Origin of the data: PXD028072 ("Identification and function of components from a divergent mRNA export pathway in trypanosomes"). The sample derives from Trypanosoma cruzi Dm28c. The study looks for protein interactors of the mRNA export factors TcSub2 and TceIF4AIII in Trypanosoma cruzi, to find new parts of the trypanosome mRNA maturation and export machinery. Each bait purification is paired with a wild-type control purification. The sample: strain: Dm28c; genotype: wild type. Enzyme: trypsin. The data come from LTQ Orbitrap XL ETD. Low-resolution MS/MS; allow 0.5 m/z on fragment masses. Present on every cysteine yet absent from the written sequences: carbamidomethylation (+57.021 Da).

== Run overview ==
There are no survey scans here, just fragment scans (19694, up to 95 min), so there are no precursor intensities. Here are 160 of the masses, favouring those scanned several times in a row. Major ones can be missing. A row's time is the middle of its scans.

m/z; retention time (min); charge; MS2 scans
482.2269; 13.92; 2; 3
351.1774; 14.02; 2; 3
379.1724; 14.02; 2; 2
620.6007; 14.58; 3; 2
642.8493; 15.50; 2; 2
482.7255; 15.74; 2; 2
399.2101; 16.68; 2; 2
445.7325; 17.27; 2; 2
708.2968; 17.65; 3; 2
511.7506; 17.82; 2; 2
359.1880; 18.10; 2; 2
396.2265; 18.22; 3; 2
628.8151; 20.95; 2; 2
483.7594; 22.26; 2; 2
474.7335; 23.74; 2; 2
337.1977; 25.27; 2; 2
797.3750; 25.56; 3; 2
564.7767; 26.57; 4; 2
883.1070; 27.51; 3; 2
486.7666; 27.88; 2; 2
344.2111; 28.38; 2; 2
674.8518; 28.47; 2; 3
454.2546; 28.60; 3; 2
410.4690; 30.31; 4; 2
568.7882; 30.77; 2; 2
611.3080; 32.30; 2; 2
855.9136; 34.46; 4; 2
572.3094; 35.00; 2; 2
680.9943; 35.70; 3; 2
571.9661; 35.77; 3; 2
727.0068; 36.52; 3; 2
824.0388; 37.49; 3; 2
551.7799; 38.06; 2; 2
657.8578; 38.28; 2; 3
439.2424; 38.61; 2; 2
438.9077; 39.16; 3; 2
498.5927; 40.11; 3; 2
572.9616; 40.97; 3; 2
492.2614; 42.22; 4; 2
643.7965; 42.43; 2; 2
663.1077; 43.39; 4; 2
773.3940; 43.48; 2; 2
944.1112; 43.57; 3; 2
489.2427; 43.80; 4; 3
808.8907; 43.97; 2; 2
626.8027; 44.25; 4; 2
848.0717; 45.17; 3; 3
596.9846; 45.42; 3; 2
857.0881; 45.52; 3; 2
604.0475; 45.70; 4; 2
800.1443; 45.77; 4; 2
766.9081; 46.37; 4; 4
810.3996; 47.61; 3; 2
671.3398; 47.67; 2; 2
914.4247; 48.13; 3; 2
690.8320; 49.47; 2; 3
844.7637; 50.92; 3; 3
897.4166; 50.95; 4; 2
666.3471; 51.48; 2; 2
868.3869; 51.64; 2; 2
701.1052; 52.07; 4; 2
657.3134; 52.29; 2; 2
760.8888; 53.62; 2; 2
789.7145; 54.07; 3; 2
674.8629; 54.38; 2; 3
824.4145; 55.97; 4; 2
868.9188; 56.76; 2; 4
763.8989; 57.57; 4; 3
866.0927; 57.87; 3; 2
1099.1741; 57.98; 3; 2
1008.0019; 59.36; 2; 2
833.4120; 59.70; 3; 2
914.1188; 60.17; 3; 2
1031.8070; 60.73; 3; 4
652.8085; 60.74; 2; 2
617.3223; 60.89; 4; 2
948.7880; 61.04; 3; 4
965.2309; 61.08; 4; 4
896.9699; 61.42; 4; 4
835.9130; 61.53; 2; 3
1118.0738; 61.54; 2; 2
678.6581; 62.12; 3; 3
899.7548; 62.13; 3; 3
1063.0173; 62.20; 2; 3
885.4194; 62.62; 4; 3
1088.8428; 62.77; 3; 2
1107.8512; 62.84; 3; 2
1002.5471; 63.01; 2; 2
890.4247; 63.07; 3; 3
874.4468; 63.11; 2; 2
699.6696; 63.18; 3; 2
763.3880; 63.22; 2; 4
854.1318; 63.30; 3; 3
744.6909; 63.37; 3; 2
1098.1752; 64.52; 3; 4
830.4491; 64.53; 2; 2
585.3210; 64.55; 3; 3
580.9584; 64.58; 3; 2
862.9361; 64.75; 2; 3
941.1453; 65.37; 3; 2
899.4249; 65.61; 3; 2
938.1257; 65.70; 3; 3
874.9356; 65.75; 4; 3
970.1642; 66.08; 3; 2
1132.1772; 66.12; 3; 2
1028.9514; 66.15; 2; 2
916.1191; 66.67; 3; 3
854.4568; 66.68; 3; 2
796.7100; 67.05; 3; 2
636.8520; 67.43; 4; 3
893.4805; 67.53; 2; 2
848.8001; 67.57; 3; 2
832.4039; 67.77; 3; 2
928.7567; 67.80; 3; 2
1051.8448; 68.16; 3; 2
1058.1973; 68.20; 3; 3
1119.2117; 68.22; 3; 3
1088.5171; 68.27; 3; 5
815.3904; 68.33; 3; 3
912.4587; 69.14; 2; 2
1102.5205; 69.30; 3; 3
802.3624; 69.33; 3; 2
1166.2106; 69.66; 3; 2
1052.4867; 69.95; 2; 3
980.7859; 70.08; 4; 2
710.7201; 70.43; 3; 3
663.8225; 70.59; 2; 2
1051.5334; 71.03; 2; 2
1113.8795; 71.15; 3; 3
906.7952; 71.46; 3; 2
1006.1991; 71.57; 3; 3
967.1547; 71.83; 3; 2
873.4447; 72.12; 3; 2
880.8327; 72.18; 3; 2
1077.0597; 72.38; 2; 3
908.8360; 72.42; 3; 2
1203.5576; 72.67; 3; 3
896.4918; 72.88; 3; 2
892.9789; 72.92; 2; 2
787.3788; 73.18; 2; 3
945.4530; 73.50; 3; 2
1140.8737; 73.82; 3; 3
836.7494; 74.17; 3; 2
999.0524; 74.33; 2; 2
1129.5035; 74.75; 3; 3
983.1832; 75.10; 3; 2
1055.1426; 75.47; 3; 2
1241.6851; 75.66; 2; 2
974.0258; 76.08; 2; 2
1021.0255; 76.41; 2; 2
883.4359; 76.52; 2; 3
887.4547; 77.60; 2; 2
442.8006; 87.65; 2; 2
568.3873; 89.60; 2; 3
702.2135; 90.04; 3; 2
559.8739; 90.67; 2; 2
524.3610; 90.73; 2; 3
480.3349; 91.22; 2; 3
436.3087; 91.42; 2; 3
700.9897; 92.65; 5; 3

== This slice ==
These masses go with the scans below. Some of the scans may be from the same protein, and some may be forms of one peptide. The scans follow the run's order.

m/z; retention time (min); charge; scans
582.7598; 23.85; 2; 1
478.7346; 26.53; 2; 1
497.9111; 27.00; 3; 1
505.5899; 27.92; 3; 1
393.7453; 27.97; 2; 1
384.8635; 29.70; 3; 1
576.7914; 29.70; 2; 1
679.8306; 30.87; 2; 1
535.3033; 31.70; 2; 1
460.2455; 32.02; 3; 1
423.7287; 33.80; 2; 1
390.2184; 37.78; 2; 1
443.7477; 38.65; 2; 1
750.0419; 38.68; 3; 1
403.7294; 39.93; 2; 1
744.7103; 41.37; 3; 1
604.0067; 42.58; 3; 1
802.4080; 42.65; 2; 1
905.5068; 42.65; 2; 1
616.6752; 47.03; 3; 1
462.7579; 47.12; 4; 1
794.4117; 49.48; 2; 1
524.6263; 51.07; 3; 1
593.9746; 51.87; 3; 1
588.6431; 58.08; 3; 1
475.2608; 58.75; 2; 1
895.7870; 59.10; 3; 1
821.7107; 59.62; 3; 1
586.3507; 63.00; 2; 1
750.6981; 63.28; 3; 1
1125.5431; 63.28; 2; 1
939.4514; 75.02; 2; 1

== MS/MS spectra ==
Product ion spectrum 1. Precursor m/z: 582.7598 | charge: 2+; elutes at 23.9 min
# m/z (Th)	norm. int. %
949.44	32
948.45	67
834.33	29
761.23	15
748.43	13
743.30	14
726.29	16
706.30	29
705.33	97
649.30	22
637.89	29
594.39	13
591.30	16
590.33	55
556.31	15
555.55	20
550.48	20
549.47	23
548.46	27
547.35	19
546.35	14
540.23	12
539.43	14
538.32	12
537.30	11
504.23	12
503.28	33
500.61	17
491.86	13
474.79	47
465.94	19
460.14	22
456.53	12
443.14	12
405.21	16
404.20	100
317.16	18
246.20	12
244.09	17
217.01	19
Peptide: SENEDSVSAAR - 0.99
Source protein: Putative Flagellar attachment zone protein 1 (C4B63_20g302, A0A2V2VHR4)
Explained peaks: 404.20 y4 | 705.33 y7 | 948.45 y9 | 590.33 y6 | 474.79 y9(2+) | 503.28 y5 | 949.44 y9 13C | 706.30 y7 13C | 834.33 y8 | 460.14 b4 | 217.01 b2 | 317.16 y3 | 405.21 y4 13C | 591.30 y6 13C | 761.23 b7 | 539.43 y10(2+) | 743.30 b7-H2O | 504.23 y5 13C | 443.14 b4-NH3 | 246.20 y2

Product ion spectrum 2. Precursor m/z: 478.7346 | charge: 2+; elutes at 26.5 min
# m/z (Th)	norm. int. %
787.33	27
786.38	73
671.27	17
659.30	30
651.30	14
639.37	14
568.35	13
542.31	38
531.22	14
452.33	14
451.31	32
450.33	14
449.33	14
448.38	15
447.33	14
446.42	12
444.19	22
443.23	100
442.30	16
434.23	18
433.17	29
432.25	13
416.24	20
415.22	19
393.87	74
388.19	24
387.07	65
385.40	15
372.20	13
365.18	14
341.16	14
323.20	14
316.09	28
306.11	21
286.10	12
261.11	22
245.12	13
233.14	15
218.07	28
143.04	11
Peptide: AVDEVHMR - 0.99
Source protein: Putative Flagellar attachment zone protein 1 (C4B63_20g302, A0A2V2VHR4)
Explained peaks: 443.23 y3 | 393.87 y6(2+) | 786.38 y6 | 542.31 y4 | 787.33 y6 13C | 444.19 y3 13C | 306.11 y2 | 415.22 b4 | 671.27 y5 | 651.30 b6 | 286.10 b3 | 143.04 a2

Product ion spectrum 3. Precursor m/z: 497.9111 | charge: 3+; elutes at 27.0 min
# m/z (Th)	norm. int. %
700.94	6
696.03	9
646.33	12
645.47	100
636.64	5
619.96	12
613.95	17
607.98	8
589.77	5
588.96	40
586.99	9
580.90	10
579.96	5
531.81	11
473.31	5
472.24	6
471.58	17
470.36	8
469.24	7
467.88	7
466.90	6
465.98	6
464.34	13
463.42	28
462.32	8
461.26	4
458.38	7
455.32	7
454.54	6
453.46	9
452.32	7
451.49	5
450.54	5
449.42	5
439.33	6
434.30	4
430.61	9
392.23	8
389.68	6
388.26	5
Peptide: TTLNFHDRDTSGK - 0.99
Source protein: Putative Flagellar attachment zone protein 1 (C4B63_20g302, A0A2V2VHR4)
Explained peaks: 645.47 y11(2+) | 588.96 y10(2+) | 531.81 y9(2+) | 696.03 y12(2+) | 392.23 y4

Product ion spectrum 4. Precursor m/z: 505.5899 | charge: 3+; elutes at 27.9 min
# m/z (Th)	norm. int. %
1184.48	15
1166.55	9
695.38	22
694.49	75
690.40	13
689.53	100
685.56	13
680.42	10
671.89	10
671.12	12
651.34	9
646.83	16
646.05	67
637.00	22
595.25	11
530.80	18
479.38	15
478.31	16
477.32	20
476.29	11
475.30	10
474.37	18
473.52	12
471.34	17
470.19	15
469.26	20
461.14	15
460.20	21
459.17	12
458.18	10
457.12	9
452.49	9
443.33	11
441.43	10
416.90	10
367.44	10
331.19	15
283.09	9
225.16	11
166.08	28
Peptide: HSTELTTGEIDRR - 0.99
Source protein: Putative Flagellar attachment zone protein 1 (C4B63_20g302, A0A2V2VHR4)
Explained peaks: 689.53 y12(2+) | 646.05 y11(2+) | 166.08 y2(2+) | 637.00 y11-H2O(2+) | 460.20 y12(3+) | 530.80 y9(2+) | 474.37 y8(2+) | 331.19 y2 | 1184.48 b11 | 671.12 b12(2+) | 225.16 b2 | 595.25 y10(2+) | 680.42 y12-H2O(2+) | 651.34 b6-H2O | 1166.55 b11-H2O | 283.09 y7(3+)

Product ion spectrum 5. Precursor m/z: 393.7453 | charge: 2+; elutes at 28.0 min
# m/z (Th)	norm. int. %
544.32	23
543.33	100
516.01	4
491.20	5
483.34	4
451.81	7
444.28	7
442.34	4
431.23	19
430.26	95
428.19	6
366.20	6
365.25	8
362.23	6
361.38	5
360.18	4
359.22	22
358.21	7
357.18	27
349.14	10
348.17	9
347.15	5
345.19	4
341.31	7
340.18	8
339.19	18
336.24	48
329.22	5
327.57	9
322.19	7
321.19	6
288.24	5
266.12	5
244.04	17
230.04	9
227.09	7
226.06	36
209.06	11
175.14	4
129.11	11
Peptide: DKLAAIR - 0.99
Source protein: Putative Flagellar attachment zone protein 1 (C4B63_20g302, A0A2V2VHR4)
Explained peaks: 543.33 y5 | 430.26 y4 | 336.24 y6(2+) | 226.06 b2-H2O | 357.18 b3 | 544.32 y5 13C | 359.22 y3 | 431.23 y4 13C | 339.19 b3-H2O | 244.04 b2 | 358.21 b3 13C | 428.19 b4 | 329.22 a3 | 288.24 y2 | 175.14 y1 | 360.18 y3 13C

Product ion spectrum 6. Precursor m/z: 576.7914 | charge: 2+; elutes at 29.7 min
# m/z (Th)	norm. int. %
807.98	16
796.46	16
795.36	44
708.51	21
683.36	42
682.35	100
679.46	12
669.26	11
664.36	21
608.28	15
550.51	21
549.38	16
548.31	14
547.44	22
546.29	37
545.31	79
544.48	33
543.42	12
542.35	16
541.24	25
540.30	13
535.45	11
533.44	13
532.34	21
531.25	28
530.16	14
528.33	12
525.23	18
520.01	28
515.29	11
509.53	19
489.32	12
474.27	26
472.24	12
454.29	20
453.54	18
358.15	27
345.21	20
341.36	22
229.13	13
Peptide: NNELHAEIGR - 0.99
Source protein: Putative Flagellar attachment zone protein 1 (C4B63_20g302, A0A2V2VHR4)
Explained peaks: 682.35 y6 | 545.31 y5 | 795.36 y7 | 683.36 y6 13C | 546.29 y5 13C | 358.15 b3 | 474.27 y4 | 664.36 y6-H2O | 345.21 y3 | 796.46 y7 13C | 608.28 b5 | 229.13 b2

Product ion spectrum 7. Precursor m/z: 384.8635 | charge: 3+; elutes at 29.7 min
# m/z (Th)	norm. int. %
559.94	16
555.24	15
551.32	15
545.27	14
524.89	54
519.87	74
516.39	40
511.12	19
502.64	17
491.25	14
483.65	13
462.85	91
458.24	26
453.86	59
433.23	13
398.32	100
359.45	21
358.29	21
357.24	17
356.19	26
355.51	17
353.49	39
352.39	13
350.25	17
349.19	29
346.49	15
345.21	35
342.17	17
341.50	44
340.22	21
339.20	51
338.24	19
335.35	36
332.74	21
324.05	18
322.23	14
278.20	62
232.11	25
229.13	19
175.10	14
The same neutral mass as scan 6, at another charge and at about the same time. Recurring here: that scan's b2, b3, y3 and y5.
Peptide: NNELHAEIGR - 0.99
Source protein: Putative Flagellar attachment zone protein 1 (C4B63_20g302, A0A2V2VHR4)
Explained peaks: 398.32 y7(2+) | 462.85 y8(2+) | 519.87 y9(2+) | 341.50 y6(2+) | 345.21 y3 | 232.11 y2 | 358.29 b3 | 229.13 b2 | 545.27 y5 | 175.10 y1

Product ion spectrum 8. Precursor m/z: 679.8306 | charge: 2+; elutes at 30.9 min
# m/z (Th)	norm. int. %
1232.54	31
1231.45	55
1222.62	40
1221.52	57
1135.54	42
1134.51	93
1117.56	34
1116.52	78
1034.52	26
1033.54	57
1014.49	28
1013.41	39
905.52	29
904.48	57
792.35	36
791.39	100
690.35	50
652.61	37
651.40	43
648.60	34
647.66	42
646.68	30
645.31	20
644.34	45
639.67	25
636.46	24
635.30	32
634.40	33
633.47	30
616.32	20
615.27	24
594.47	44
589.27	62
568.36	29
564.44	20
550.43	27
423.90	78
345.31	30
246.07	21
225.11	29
Peptide: HSTELTTGEIDR - 0.99
Source protein: Putative Flagellar attachment zone protein 1 (C4B63_20g302, A0A2V2VHR4)
Explained peaks: 791.39 y7 | 1134.51 y10 | 589.27 y5 | 1033.54 y9 | 904.48 y8 | 1221.52 y11 | 690.35 y6 | 1135.54 y10 13C | 1222.62 y11 13C | 792.35 y7 13C | 225.11 b2 | 568.36 b5 | 905.52 y8 13C | 1034.52 y9 13C

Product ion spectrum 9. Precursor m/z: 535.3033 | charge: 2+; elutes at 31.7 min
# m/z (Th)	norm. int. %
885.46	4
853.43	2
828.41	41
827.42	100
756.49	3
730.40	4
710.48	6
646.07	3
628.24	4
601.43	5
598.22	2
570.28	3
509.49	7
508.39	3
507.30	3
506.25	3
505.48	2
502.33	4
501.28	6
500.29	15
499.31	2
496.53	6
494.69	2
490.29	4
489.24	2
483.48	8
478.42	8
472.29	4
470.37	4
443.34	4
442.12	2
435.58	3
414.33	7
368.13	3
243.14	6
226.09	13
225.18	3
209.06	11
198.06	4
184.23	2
Peptide: NKPEELLAR - 0.99
Source protein: Putative Flagellar attachment zone protein 1 (C4B63_20g302, A0A2V2VHR4)
Explained peaks: 827.42 y7 | 828.41 y7 13C | 226.09 b2-NH3 | 478.42 y8(2+) | 414.33 y7(2+) | 243.14 b2 | 601.43 y5 | 730.40 y6 | 472.29 y4 | 570.28 a5 | 225.18 b2-H2O | 598.22 b5

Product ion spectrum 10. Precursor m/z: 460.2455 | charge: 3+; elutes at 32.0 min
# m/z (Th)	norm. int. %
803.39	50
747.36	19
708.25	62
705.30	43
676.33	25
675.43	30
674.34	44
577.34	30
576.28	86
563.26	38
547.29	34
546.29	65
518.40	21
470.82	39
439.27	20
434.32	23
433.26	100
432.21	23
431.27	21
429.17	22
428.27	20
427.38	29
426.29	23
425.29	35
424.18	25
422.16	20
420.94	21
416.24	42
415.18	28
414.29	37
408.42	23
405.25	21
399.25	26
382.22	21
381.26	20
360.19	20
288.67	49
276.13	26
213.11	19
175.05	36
Peptide: RLYLQEHYTR - 0.99
Source protein: Putative Flagellar attachment zone protein 1 (C4B63_20g302, A0A2V2VHR4)
Explained peaks: 433.26 b3 | 576.28 y4 | 546.29 b4 | 803.39 b6 | 288.67 y4(2+) | 674.34 b5 | 705.30 y5 | 416.24 b3-NH3 | 470.82 b7(2+) | 175.05 y1 | 577.34 y4 13C | 276.13 y2 | 408.42 y9(3+) or y6-H2O(2+) | 434.32 b3 13C | 405.25 a3 | 439.27 y3

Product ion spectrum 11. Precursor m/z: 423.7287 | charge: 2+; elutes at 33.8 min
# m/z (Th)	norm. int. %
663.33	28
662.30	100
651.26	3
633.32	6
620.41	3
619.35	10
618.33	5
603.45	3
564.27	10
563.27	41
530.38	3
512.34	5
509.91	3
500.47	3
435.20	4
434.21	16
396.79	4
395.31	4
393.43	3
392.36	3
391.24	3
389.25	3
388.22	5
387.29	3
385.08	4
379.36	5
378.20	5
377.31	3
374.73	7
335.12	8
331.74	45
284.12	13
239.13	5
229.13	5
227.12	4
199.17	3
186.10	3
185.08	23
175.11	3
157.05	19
Peptide: AIVEVCR - 0.99
Source protein: Putative Flagellar attachment zone protein 1 (C4B63_20g302, A0A2V2VHR4)
Explained peaks: 662.30 y5 | 331.74 y5(2+) | 563.27 y4 | 663.33 y5 13C | 185.08 b2 | 157.05 y1-H2O or a2 | 434.21 y3 | 284.12 b3 | 564.27 y4 13C | 335.12 y2 | 388.22 y6(2+) | 512.34 b5 | 435.20 y3 13C | 175.11 y1

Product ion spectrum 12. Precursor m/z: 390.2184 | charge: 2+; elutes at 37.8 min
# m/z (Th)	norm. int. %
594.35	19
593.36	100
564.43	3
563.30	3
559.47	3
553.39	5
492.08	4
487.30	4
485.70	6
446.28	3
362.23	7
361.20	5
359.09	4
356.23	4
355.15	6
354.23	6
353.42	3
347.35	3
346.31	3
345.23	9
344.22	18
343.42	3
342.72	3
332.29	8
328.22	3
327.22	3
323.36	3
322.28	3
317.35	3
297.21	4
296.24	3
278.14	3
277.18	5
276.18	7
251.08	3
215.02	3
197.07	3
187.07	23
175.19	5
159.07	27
Peptide: SVFEVAK - 0.50
Source protein: Putative Flagellar attachment zone protein 1 (C4B63_20g302, A0A2V2VHR4), if the peptide is right
Explained peaks: 593.36 y5 | 159.07 a2 | 187.07 b2 | 594.35 y5 13C | 446.28 y4 | 317.35 y3

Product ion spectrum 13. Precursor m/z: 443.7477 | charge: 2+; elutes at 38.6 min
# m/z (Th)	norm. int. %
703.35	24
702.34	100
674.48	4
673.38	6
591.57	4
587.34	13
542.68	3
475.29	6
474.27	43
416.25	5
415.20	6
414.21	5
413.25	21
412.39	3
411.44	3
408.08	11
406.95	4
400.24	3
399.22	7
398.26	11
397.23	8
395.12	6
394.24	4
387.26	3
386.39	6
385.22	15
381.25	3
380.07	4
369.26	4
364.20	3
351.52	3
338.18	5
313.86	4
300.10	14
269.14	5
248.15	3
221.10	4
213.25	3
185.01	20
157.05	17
Peptide: ALDIPETK - 0.50; or AIDIPETK - 0.50
The I/L forms fit the peaks equally well.
Source protein: Putative Flagellar attachment zone protein 1 (C4B63_20g302, A0A2V2VHR4)
Explained peaks (first sequence): 702.34 y6 | 474.27 y4 | 703.35 y6 13C | 413.25 b4 | 185.01 b2 | 157.05 a2 | 385.22 a4 | 300.10 b3 | 587.34 y5 | 408.08 y7(2+) | 395.12 b4-H2O | 475.29 y4 13C | 414.21 b4 13C | 248.15 y2

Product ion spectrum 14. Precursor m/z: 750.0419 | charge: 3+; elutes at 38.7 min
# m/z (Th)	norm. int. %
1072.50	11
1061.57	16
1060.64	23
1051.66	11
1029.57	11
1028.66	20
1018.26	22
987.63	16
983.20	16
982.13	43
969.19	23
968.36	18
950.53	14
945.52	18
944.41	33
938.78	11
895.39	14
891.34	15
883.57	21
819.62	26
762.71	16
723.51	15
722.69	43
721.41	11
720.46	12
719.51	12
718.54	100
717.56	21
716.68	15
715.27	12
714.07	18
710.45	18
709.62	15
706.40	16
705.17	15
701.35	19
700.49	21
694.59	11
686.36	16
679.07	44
Peptide: KGM[+15.9949]ETENEQLKDELQIAQK - 0.99
Source protein: Putative Flagellar attachment zone protein 1 (C4B63_20g302, A0A2V2VHR4)
Explained peaks: 944.41 y8 | 1060.64 y18(2+) | 700.49 y6 | 945.52 y8 13C | 710.45 b12(2+) | 987.63 b17(2+) | 895.39 b15(2+) | 1051.66 b18(2+) or y18-H2O(2+) | 1072.50 y9

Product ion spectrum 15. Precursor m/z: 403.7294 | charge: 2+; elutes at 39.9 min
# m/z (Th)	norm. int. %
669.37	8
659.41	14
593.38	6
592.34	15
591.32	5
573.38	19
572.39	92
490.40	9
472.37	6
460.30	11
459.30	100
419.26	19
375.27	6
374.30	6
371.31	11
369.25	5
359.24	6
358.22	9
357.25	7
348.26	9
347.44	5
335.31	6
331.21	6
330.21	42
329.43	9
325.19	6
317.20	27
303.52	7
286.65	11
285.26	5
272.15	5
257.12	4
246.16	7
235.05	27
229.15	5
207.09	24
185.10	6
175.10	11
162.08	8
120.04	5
Peptide: FSLAAAAR - 0.99
Source protein: Putative Flagellar attachment zone protein 1 (C4B63_20g302, A0A2V2VHR4)
Explained peaks: 459.30 y5 | 572.39 y6 | 330.21 b3-H2O or y7(2+) | 235.05 b2 | 317.20 y3 | 207.09 a2 | 419.26 b4 | 573.38 y6 13C | 659.41 y7 | 175.10 y1 | 286.65 y6(2+) | 371.31 y4-NH3 | 460.30 y5 13C | 490.40 b5 | 348.26 b3 | 246.16 y2 | 472.37 b5-H2O | 229.15 y2-NH3

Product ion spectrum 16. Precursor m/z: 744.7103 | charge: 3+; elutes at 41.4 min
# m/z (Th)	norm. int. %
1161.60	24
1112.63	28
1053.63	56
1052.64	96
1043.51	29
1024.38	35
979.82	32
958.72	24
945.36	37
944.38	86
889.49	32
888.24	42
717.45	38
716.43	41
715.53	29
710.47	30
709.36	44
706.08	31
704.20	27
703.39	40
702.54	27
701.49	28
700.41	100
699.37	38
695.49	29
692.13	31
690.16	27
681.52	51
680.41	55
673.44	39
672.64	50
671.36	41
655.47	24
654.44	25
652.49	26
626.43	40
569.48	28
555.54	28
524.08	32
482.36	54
Against scan 14, this peptide measures about 15.99 Da lighter. Shared peaks include scan 14's y6 and y8. Shifted by that mass, divided by the ion's charge: scan 14's b17(2+) to 979.82, y18(2+) to 1052.64.
Peptide: KGMETENEQLKDELQIAQK - 0.99
Source protein: Putative Flagellar attachment zone protein 1 (C4B63_20g302, A0A2V2VHR4)
Explained peaks: 700.41 y6 | 1052.64 y18(2+) | 944.38 y8 | 945.36 y8 13C | 1024.38 y17(2+) | 524.08 b9(2+) | 979.82 b17(2+) | 1043.51 b18(2+) or y18-H2O(2+) | 701.49 y6 13C | 569.48 y5-H2O | 958.72 y16(2+)

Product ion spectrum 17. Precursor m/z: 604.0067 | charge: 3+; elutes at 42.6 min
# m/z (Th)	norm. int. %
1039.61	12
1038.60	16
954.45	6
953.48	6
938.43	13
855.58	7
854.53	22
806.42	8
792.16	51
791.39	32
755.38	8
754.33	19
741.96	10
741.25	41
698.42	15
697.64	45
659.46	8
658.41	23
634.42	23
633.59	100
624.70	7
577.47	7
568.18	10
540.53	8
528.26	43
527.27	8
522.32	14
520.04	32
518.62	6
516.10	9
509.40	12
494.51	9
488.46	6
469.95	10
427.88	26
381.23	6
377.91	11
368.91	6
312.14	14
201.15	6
Peptide: EVTSQARPSPVAVEVLK - 0.99
Source protein: Putative Flagellar attachment zone protein 1 (C4B63_20g302, A0A2V2VHR4)
Explained peaks: 633.59 y12(2+) | 697.64 y13(2+) | 528.26 y15(3+) or b5-NH3 | 741.25 y14(2+) | 520.04 y10(2+) | 791.39 y15(2+) | 427.88 y8(2+) | 658.41 y6 | 854.53 y8 | 754.33 b7-H2O | 1038.60 y10 | 312.14 b3-H2O | 938.43 b9-H2O | 1039.61 y10 13C | 568.18 b11-H2O(2+) or b11-NH3(2+) | 469.95 b9-H2O(2+) | 494.51 y14(3+) | 659.46 y6 13C | 855.58 y8 13C | 201.15 a2

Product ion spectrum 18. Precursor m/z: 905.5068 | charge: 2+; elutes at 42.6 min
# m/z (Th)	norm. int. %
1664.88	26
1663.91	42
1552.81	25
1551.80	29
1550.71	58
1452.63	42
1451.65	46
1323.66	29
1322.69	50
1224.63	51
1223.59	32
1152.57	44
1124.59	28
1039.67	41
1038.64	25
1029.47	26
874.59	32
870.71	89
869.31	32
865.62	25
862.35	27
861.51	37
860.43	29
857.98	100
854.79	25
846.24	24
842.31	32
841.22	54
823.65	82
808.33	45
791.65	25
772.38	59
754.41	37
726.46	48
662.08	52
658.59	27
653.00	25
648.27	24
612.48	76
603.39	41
Peptide: EVTSQARPSPVAVEVLK - 0.99
Source protein: Putative Flagellar attachment zone protein 1 (C4B63_20g302, A0A2V2VHR4)
Explained peaks: 612.48 b12(2+) | 772.38 b7 | 1550.71 b15 | 841.22 y16(2+) | 1322.69 b13 | 726.46 b14(2+) | 1451.65 b14 | 1152.57 b11 | 1663.91 b16 | 1452.63 b14 13C | 754.41 b7-H2O | 869.31 b8 | 1223.59 b12 | 1551.80 b15 13C | 1323.66 b13 13C | 1124.59 a11 | 1664.88 b16 13C | 791.65 y15(2+) | 1038.64 y10 | 653.00 b13-H2O(2+)

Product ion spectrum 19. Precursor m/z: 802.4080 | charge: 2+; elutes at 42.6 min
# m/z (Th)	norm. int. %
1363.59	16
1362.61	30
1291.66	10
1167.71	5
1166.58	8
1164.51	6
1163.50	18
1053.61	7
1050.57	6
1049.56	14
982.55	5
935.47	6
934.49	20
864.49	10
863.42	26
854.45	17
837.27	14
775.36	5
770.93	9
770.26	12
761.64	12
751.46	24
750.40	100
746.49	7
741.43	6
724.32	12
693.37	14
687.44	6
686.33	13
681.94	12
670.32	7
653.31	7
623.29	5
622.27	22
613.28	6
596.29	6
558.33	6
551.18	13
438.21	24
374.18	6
Peptide: IQAQNDAIGAAISGM[+15.9949]K - 0.99
Source protein: Putative Flagellar attachment zone protein 1 (C4B63_20g302, A0A2V2VHR4)
Explained peaks: 750.40 y8 | 1362.61 y14 | 863.42 y9 | 751.46 y8 13C | 438.21 y4 | 622.27 y6 | 934.49 y10 | 1163.50 y12 | 854.45 b8 | 1363.59 y14 13C | 693.37 y7 | 1049.56 y11 | 551.18 y5 | 724.32 b7-NH3 | 681.94 y14(2+) | 864.49 y9 13C | 1291.66 y13 | 1166.58 b12 | 1053.61 b11 | 653.31 b6-NH3 | 670.32 b6 | 935.47 y10 13C | 1164.51 y12 13C | 741.43 b7 | 1050.57 y11 13C | 623.29 y6 13C | 1167.71 b12 13C | 982.55 b10

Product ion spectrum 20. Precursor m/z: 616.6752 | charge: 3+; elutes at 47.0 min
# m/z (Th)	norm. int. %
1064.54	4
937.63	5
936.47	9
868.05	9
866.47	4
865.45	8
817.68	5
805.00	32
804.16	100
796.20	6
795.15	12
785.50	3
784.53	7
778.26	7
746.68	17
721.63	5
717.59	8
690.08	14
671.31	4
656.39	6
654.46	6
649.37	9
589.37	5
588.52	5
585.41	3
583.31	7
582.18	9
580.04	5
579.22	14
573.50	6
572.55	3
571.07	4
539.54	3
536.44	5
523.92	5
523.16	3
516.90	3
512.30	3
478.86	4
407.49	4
Peptide: LKDLADKQASELELFK - 0.99
Source protein: Putative Flagellar attachment zone protein 1 (C4B63_20g302, A0A2V2VHR4)
Explained peaks: 804.16 y14(2+) | 746.68 y13(2+) | 579.22 y15(3+) | 690.08 y12(2+) | 795.15 y14-H2O(2+) | 936.47 y8 | 868.05 y15(2+) | 649.37 y5 | 865.45 y7 | 784.53 b7 | 656.39 b6 | 654.46 y11(2+) | 937.63 y8 13C | 1064.54 y9 | 866.47 y7 13C | 785.50 b7 13C

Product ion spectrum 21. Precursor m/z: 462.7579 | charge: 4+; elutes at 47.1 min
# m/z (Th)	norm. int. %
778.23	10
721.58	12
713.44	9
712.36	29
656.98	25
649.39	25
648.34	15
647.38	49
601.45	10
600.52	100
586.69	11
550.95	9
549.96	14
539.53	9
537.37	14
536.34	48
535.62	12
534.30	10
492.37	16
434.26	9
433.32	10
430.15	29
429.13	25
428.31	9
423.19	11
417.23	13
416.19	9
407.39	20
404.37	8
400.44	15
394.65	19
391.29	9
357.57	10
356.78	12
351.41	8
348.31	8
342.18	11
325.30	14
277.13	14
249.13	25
Peptide: LKDLADKQASELELFK - 0.90
Source protein: Putative Flagellar attachment zone protein 1 (C4B63_20g302, A0A2V2VHR4)
Explained peaks: 600.52 b11(2+) | 536.34 y4 | 656.98 b12(2+) | 649.39 y5 | 407.39 y3 | 492.37 b9(2+) | 537.37 y4 13C | 277.13 y2-NH3 | 721.58 b13(2+) | 778.23 b14(2+) or y6

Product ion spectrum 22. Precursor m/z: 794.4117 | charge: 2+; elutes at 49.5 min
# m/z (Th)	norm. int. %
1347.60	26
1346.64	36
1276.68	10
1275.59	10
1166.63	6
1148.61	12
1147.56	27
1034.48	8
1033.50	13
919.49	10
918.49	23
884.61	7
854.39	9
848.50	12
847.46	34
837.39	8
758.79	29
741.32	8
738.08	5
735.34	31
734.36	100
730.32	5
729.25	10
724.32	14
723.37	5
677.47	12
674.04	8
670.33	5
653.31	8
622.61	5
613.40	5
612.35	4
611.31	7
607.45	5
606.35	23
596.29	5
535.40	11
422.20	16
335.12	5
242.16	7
Against scan 19, the neutral mass is about 15.99 Da lighter. Recurring here: that scan's b6, b7, b8 and b12. Shifted by that mass: that scan's y4 to 422.20, y5 to 535.40, y6 to 606.35, y7 to 677.47, y8 to 734.36.
Peptide: IQAQNDAIGAAISGMK - 0.99
Source protein: Putative Flagellar attachment zone protein 1 (C4B63_20g302, A0A2V2VHR4)
Explained peaks: 734.36 y8 | 1346.64 y14 | 847.46 y9 | 735.34 y8 13C | 1147.56 y12 | 1347.60 y14 13C | 918.49 y10 | 606.35 y6 | 422.20 y4 | 724.32 b7-NH3 | 1033.50 y11 | 848.50 y9 13C | 677.47 y7 | 535.40 y5 | 1275.59 y13 | 919.49 y10 13C | 1276.68 y13 13C | 854.39 b8 | 674.04 y14(2+) | 1034.48 y11 13C | 653.31 b6-NH3 | 741.32 b7 | 837.39 b8-NH3 | 242.16 b2 | 1166.63 b12 | 738.08 y15(2+) | 670.33 b6 | 723.37 b7-H2O | 607.45 y6 13C | 335.12 y3

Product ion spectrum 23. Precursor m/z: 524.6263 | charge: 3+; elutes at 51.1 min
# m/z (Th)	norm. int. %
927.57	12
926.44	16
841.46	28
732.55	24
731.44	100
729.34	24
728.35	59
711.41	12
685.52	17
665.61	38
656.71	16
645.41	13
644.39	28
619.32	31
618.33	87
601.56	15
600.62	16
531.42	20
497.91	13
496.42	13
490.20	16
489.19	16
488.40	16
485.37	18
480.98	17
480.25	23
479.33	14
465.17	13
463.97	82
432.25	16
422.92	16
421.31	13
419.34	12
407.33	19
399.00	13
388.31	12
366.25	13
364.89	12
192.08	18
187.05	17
Peptide: NKELQDIIDDLKK - 0.99
Source protein: Putative Flagellar attachment zone protein 1 (C4B63_20g302, A0A2V2VHR4)
Explained peaks: 731.44 y6 | 618.33 y5 | 728.35 b6 | 665.61 y11(2+) | 619.32 y5 13C | 841.46 b7 | 732.55 y6 13C | 480.25 y8(2+) | 485.37 b4 | 422.92 y7(2+) | 366.25 y6(2+) | 421.31 b7(2+) | 388.31 y3 | 364.89 b6(2+)

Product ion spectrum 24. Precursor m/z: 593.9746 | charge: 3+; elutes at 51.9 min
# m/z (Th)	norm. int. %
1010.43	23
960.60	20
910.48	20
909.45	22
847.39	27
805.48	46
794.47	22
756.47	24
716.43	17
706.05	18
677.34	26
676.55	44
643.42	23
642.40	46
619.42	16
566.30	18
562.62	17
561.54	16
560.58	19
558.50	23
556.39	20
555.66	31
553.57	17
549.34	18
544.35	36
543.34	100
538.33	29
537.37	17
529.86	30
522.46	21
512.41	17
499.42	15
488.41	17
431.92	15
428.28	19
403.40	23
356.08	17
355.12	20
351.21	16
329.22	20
Peptide: KPGAVM[+15.9949]DFIYVDVPGR - 0.90
Source protein: Putative Flagellar attachment zone protein 1 (C4B63_20g302, A0A2V2VHR4)
Explained peaks: 543.34 y5 | 642.40 y6 | 805.48 y7 | 544.35 y5 13C | 403.40 y7(2+) | 643.42 y6 13C | 794.47 b15-H2O(2+) | 329.22 y3 | 428.28 y4 | 488.41 b9(2+) | 619.42 b11(2+) | 431.92 b8(2+)

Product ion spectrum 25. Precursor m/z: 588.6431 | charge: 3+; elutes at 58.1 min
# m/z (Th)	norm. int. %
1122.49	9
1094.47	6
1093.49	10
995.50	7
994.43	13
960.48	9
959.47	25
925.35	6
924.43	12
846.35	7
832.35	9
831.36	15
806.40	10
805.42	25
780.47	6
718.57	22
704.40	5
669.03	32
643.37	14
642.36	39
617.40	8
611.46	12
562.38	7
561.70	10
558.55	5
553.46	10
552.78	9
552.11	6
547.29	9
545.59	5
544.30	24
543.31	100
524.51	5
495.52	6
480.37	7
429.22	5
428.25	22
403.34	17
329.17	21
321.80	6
Relative to scan 24, the neutral mass is about 15.99 Da lighter. Shared peaks include that scan's y3, y4, y5, y6, y7 and y7(2+). Moved by the same mass, divided by the ion's charge: scan 24's b9(2+) to 480.37, b11(2+) to 611.46.
Peptide: KPGAVMDFIYVDVPGR - 0.90
Source protein: Putative Flagellar attachment zone protein 1 (C4B63_20g302, A0A2V2VHR4)
Explained peaks: 543.31 y5 | 642.36 y6 | 669.03 b12(2+) | 805.42 y7 | 959.47 b9 | 544.30 y5 13C | 718.57 b13(2+) | 428.25 y4 | 329.17 y3 | 403.34 y7(2+) | 643.37 y6 13C | 611.46 b11(2+) | 806.40 y7 13C | 561.70 b10(2+) | 552.78 b10-H2O(2+) | 1122.49 b10 | 960.48 b9 13C | 480.37 b9(2+) | 846.35 b8 | 321.80 y6(2+) | 429.22 y4 13C | 524.51 y9-H2O(2+)

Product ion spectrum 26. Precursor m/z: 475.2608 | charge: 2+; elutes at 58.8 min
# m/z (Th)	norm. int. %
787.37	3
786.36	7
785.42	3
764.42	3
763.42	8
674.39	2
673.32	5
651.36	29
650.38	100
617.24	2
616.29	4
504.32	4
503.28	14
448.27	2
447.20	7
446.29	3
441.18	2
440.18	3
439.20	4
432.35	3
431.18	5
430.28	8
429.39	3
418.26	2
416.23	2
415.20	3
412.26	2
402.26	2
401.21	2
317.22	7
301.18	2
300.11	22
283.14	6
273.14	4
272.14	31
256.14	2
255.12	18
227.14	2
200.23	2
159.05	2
Peptide: WLFADGLK - 0.99
Source protein: Putative Flagellar attachment zone protein 1 (C4B63_20g302, A0A2V2VHR4)
Explained peaks: 650.38 y6 | 272.14 a2 | 651.36 y6 13C | 300.11 b2 | 503.28 y5 | 763.42 y7 | 317.22 y3 | 447.20 b3 | 504.32 y5 13C | 764.42 y7 13C | 415.20 y4-NH3 | 785.42 b7-H2O | 448.27 b3 13C

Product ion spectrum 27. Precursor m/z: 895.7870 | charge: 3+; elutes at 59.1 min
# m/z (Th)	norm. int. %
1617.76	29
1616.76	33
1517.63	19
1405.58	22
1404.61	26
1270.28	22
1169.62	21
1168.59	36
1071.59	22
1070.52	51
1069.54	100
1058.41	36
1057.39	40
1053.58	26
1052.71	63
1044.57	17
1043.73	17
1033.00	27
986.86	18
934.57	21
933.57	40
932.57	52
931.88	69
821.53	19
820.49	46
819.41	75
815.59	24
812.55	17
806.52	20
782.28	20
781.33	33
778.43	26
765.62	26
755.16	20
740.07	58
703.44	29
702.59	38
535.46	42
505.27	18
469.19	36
Peptide: [-17.0265]-QLEDLNQTHDNLLVHLNTVTQEK - 0.99
Source protein: Putative Flagellar attachment zone protein 1 (C4B63_20g302, A0A2V2VHR4)
Explained peaks: 1069.54 y9 | 819.41 y7 | 931.88 y16(2+) | 1052.71 y18(2+) | 740.07 y19(3+) | 932.57 y8 | 1070.52 y9 13C | 820.49 y7 13C | 535.46 y9(2+) | 469.19 b4 | 1168.59 y10 | 1616.76 b14 | 1617.76 b14 13C | 1033.00 b18-NH3(2+) or b18-H2O(2+) | 1404.61 b12 | 778.43 y20(3+) | 1270.28 b22(2+) | 1405.58 b12 13C | 1169.62 y10 13C | 755.16 y13(2+) | 1517.63 b13 | 505.27 y4 | 1043.73 y18-H2O(2+) | 812.55 y14(2+)

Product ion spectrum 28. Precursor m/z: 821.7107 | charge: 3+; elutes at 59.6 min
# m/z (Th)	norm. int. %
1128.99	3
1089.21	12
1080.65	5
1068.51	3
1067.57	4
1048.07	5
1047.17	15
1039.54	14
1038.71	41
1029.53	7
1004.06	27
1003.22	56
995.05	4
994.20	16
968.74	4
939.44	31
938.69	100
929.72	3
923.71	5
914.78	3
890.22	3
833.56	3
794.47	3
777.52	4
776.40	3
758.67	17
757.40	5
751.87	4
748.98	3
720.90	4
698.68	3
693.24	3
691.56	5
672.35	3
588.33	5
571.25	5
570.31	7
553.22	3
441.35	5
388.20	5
Peptide: GDNTAEPLYCVTLDELHEQMK - 0.99
Source protein: Putative Flagellar attachment zone protein 1 (C4B63_20g302, A0A2V2VHR4)
Explained peaks: 938.69 y15(2+) | 1003.22 y16(2+) | 1038.71 y17(2+) | 758.67 y19-H2O(3+) | 994.20 y16-H2O(2+) | 1089.21 y18(2+) | 570.31 b6-H2O | 588.33 b6 | 751.87 y12(2+) | 833.56 y13(2+) | 672.35 y5 | 890.22 y14(2+)

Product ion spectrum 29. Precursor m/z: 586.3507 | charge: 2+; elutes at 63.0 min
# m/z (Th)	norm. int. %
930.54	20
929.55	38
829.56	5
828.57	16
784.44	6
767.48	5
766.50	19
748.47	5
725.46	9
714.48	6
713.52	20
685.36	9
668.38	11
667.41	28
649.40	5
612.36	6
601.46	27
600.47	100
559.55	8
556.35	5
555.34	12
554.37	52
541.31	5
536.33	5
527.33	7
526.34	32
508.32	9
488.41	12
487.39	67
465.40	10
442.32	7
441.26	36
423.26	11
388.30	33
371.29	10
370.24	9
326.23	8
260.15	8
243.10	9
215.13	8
Peptide: ELTDILVQLK - 0.99
Source protein: a variant or close relative of Putative Flagellar attachment zone protein 1 (C4B63_20g302, A0A2V2VHR4)
Explained peaks: 600.47 y5 | 487.39 y4 | 554.37 b5-H2O | 929.55 y8 | 441.26 b4-H2O | 388.30 y3 | 667.41 b6-H2O | 601.46 y5 13C | 713.52 y6 | 930.54 y8 13C | 766.50 b7-H2O | 828.57 y7 | 555.34 b5-H2O 13C | 488.41 y4 13C | 668.38 b6-H2O 13C | 371.29 y3-NH3 | 465.40 y8(2+) | 370.24 y3-H2O | 243.10 b2 | 685.36 b6 | 215.13 a2 | 260.15 y2 | 326.23 b3-H2O | 442.32 b4-H2O 13C | 784.44 b7 | 714.48 y6 13C | 829.56 y7 13C

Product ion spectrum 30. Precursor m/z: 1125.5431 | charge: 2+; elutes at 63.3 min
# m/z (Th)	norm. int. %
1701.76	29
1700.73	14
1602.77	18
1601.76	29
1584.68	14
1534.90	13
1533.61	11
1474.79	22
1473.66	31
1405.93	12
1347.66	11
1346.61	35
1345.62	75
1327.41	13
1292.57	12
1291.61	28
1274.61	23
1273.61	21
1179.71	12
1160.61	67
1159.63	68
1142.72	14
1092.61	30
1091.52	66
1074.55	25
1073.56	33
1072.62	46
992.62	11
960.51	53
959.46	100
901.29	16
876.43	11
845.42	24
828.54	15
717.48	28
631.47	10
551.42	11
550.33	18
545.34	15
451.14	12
Peptide: DYTAVVQQWSINQGDDAALR - 0.99
Source protein: Putative Flagellar attachment zone protein 1 (C4B63_20g302, A0A2V2VHR4)
Explained peaks: 959.46 y9 | 1345.62 y12 | 1159.63 y11 | 1091.52 b9 | 960.51 y9 13C | 1072.62 y10 | 1346.61 y12 13C | 1073.56 y10 13C | 1473.66 y13 | 1092.61 b9 13C | 1601.76 y14 | 717.48 y7 | 1291.61 b11 | 845.42 y8 | 1274.61 b11-NH3 | 1474.79 y13 13C | 1273.61 b11-H2O | 550.33 b5 | 1602.77 y14 13C | 545.34 y5 | 1700.73 y15 | 1584.68 y14-NH3 | 1292.57 b11 13C | 451.14 b4 | 1533.61 b13

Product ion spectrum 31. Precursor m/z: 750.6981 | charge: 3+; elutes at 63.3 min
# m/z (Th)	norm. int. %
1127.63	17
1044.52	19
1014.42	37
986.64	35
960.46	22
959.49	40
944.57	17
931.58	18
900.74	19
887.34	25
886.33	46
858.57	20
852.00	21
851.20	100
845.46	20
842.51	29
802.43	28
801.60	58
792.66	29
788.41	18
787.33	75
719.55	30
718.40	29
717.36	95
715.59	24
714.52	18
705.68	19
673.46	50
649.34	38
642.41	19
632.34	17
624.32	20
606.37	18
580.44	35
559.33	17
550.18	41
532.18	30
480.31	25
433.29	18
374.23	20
The same neutral mass as scan 30, in a different charge state and at about the same time. Recurring here: scan 30's b5, y7, y8 and y9.
Peptide: DYTAVVQQWSINQGDDAALR - 0.90
Source protein: Putative Flagellar attachment zone protein 1 (C4B63_20g302, A0A2V2VHR4)
Explained peaks: 851.20 y15(2+) | 717.36 y7 | 801.60 y14(2+) | 673.46 y12(2+) | 550.18 b5 | 959.49 y9 | 649.34 b6 | 986.64 y18(2+) | 580.44 y11(2+) | 532.18 b5-H2O | 718.40 y7 13C | 480.31 y9(2+) | 960.46 y9 13C | 845.46 y8 | 642.41 y6-H2O | 900.74 y16(2+) | 433.29 b4-H2O

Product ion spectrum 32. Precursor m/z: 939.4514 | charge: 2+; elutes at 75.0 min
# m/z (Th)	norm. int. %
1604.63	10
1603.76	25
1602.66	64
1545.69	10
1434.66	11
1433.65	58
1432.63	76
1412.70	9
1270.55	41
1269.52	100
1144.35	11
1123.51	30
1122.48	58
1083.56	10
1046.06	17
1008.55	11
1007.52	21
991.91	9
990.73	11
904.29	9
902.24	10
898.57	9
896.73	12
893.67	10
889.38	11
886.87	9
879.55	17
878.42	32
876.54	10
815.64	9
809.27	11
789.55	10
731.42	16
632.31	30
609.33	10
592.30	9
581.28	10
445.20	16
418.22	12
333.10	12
Peptide: FQGLYFDEFVEELGGK - 0.99
Source protein: Putative Flagellar attachment zone protein 1 (C4B63_20g302, A0A2V2VHR4)
Explained peaks: 1269.52 y11 | 1432.63 y12 | 1602.66 y14 | 1122.48 y10 | 1433.65 y12 13C | 1270.55 y11 13C | 878.42 y8 | 632.31 y6 | 1123.51 y10 13C | 1603.76 y14 13C | 1007.52 y9 | 879.55 y8 13C | 731.42 y7 | 418.22 a4 | 333.10 b3 | 1008.55 y9 13C | 581.28 a5 | 609.33 b5 | 1545.69 y13 | 592.30 b5-NH3

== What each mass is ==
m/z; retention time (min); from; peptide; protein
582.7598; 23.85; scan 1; SENEDSVSAAR; Putative Flagellar attachment zone protein 1 (A0A2V2VHR4)
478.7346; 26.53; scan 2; AVDEVHMR; Putative Flagellar attachment zone protein 1 (A0A2V2VHR4)
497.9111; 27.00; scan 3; TTLNFHDRDTSGK; Putative Flagellar attachment zone protein 1 (A0A2V2VHR4)
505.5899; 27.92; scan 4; HSTELTTGEIDRR; Putative Flagellar attachment zone protein 1 (A0A2V2VHR4)
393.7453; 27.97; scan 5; DKLAAIR; Putative Flagellar attachment zone protein 1 (A0A2V2VHR4)
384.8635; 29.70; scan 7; NNELHAEIGR; Putative Flagellar attachment zone protein 1 (A0A2V2VHR4)
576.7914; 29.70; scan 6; NNELHAEIGR; Putative Flagellar attachment zone protein 1 (A0A2V2VHR4)
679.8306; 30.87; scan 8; HSTELTTGEIDR; Putative Flagellar attachment zone protein 1 (A0A2V2VHR4)
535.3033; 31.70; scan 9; NKPEELLAR; Putative Flagellar attachment zone protein 1 (A0A2V2VHR4)
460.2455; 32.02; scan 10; RLYLQEHYTR; Putative Flagellar attachment zone protein 1 (A0A2V2VHR4)
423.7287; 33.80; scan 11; AIVEVCR; Putative Flagellar attachment zone protein 1 (A0A2V2VHR4)
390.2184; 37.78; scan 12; SVFEVAK (uncertain); Putative Flagellar attachment zone protein 1 (A0A2V2VHR4), if the peptide is right
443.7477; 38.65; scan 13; ALDIPETK (I or L uncertain); Putative Flagellar attachment zone protein 1 (A0A2V2VHR4)
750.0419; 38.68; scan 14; KGM[+15.9949]ETENEQLKDELQIAQK; Putative Flagellar attachment zone protein 1 (A0A2V2VHR4)
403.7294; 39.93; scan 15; FSLAAAAR; Putative Flagellar attachment zone protein 1 (A0A2V2VHR4)
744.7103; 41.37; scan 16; KGMETENEQLKDELQIAQK; Putative Flagellar attachment zone protein 1 (A0A2V2VHR4)
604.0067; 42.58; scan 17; EVTSQARPSPVAVEVLK; Putative Flagellar attachment zone protein 1 (A0A2V2VHR4)
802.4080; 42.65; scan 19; IQAQNDAIGAAISGM[+15.9949]K; Putative Flagellar attachment zone protein 1 (A0A2V2VHR4)
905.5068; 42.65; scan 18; EVTSQARPSPVAVEVLK; Putative Flagellar attachment zone protein 1 (A0A2V2VHR4)
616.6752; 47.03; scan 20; LKDLADKQASELELFK; Putative Flagellar attachment zone protein 1 (A0A2V2VHR4)
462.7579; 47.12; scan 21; LKDLADKQASELELFK; Putative Flagellar attachment zone protein 1 (A0A2V2VHR4)
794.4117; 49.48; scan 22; IQAQNDAIGAAISGMK; Putative Flagellar attachment zone protein 1 (A0A2V2VHR4)
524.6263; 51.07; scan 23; NKELQDIIDDLKK; Putative Flagellar attachment zone protein 1 (A0A2V2VHR4)
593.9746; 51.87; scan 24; KPGAVM[+15.9949]DFIYVDVPGR; Putative Flagellar attachment zone protein 1 (A0A2V2VHR4)
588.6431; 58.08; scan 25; KPGAVMDFIYVDVPGR; Putative Flagellar attachment zone protein 1 (A0A2V2VHR4)
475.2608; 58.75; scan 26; WLFADGLK; Putative Flagellar attachment zone protein 1 (A0A2V2VHR4)
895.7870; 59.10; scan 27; [-17.0265]-QLEDLNQTHDNLLVHLNTVTQEK; Putative Flagellar attachment zone protein 1 (A0A2V2VHR4)
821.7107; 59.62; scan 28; GDNTAEPLYCVTLDELHEQMK; Putative Flagellar attachment zone protein 1 (A0A2V2VHR4)
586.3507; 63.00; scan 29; ELTDILVQLK; a variant or close relative of Putative Flagellar attachment zone protein 1 (A0A2V2VHR4)
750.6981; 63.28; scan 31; DYTAVVQQWSINQGDDAALR; Putative Flagellar attachment zone protein 1 (A0A2V2VHR4)
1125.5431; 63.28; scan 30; DYTAVVQQWSINQGDDAALR; Putative Flagellar attachment zone protein 1 (A0A2V2VHR4)
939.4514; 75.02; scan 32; FQGLYFDEFVEELGGK; Putative Flagellar attachment zone protein 1 (A0A2V2VHR4)

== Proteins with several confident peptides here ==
- Scans 1, 2, 3, 4, 5, 6, 7, 8, 9, 10, 11, 13, 14, 15, 16, 17, 18, 19, 20, 21, 22, 23, 24, 25, 26, 27, 28, 29, 30, 31 and 32: 24 peptides of Putative Flagellar attachment zone protein 1 (C4B63_20g302, A0A2V2VHR4) or of its close relatives. Scan 12 may belong here too.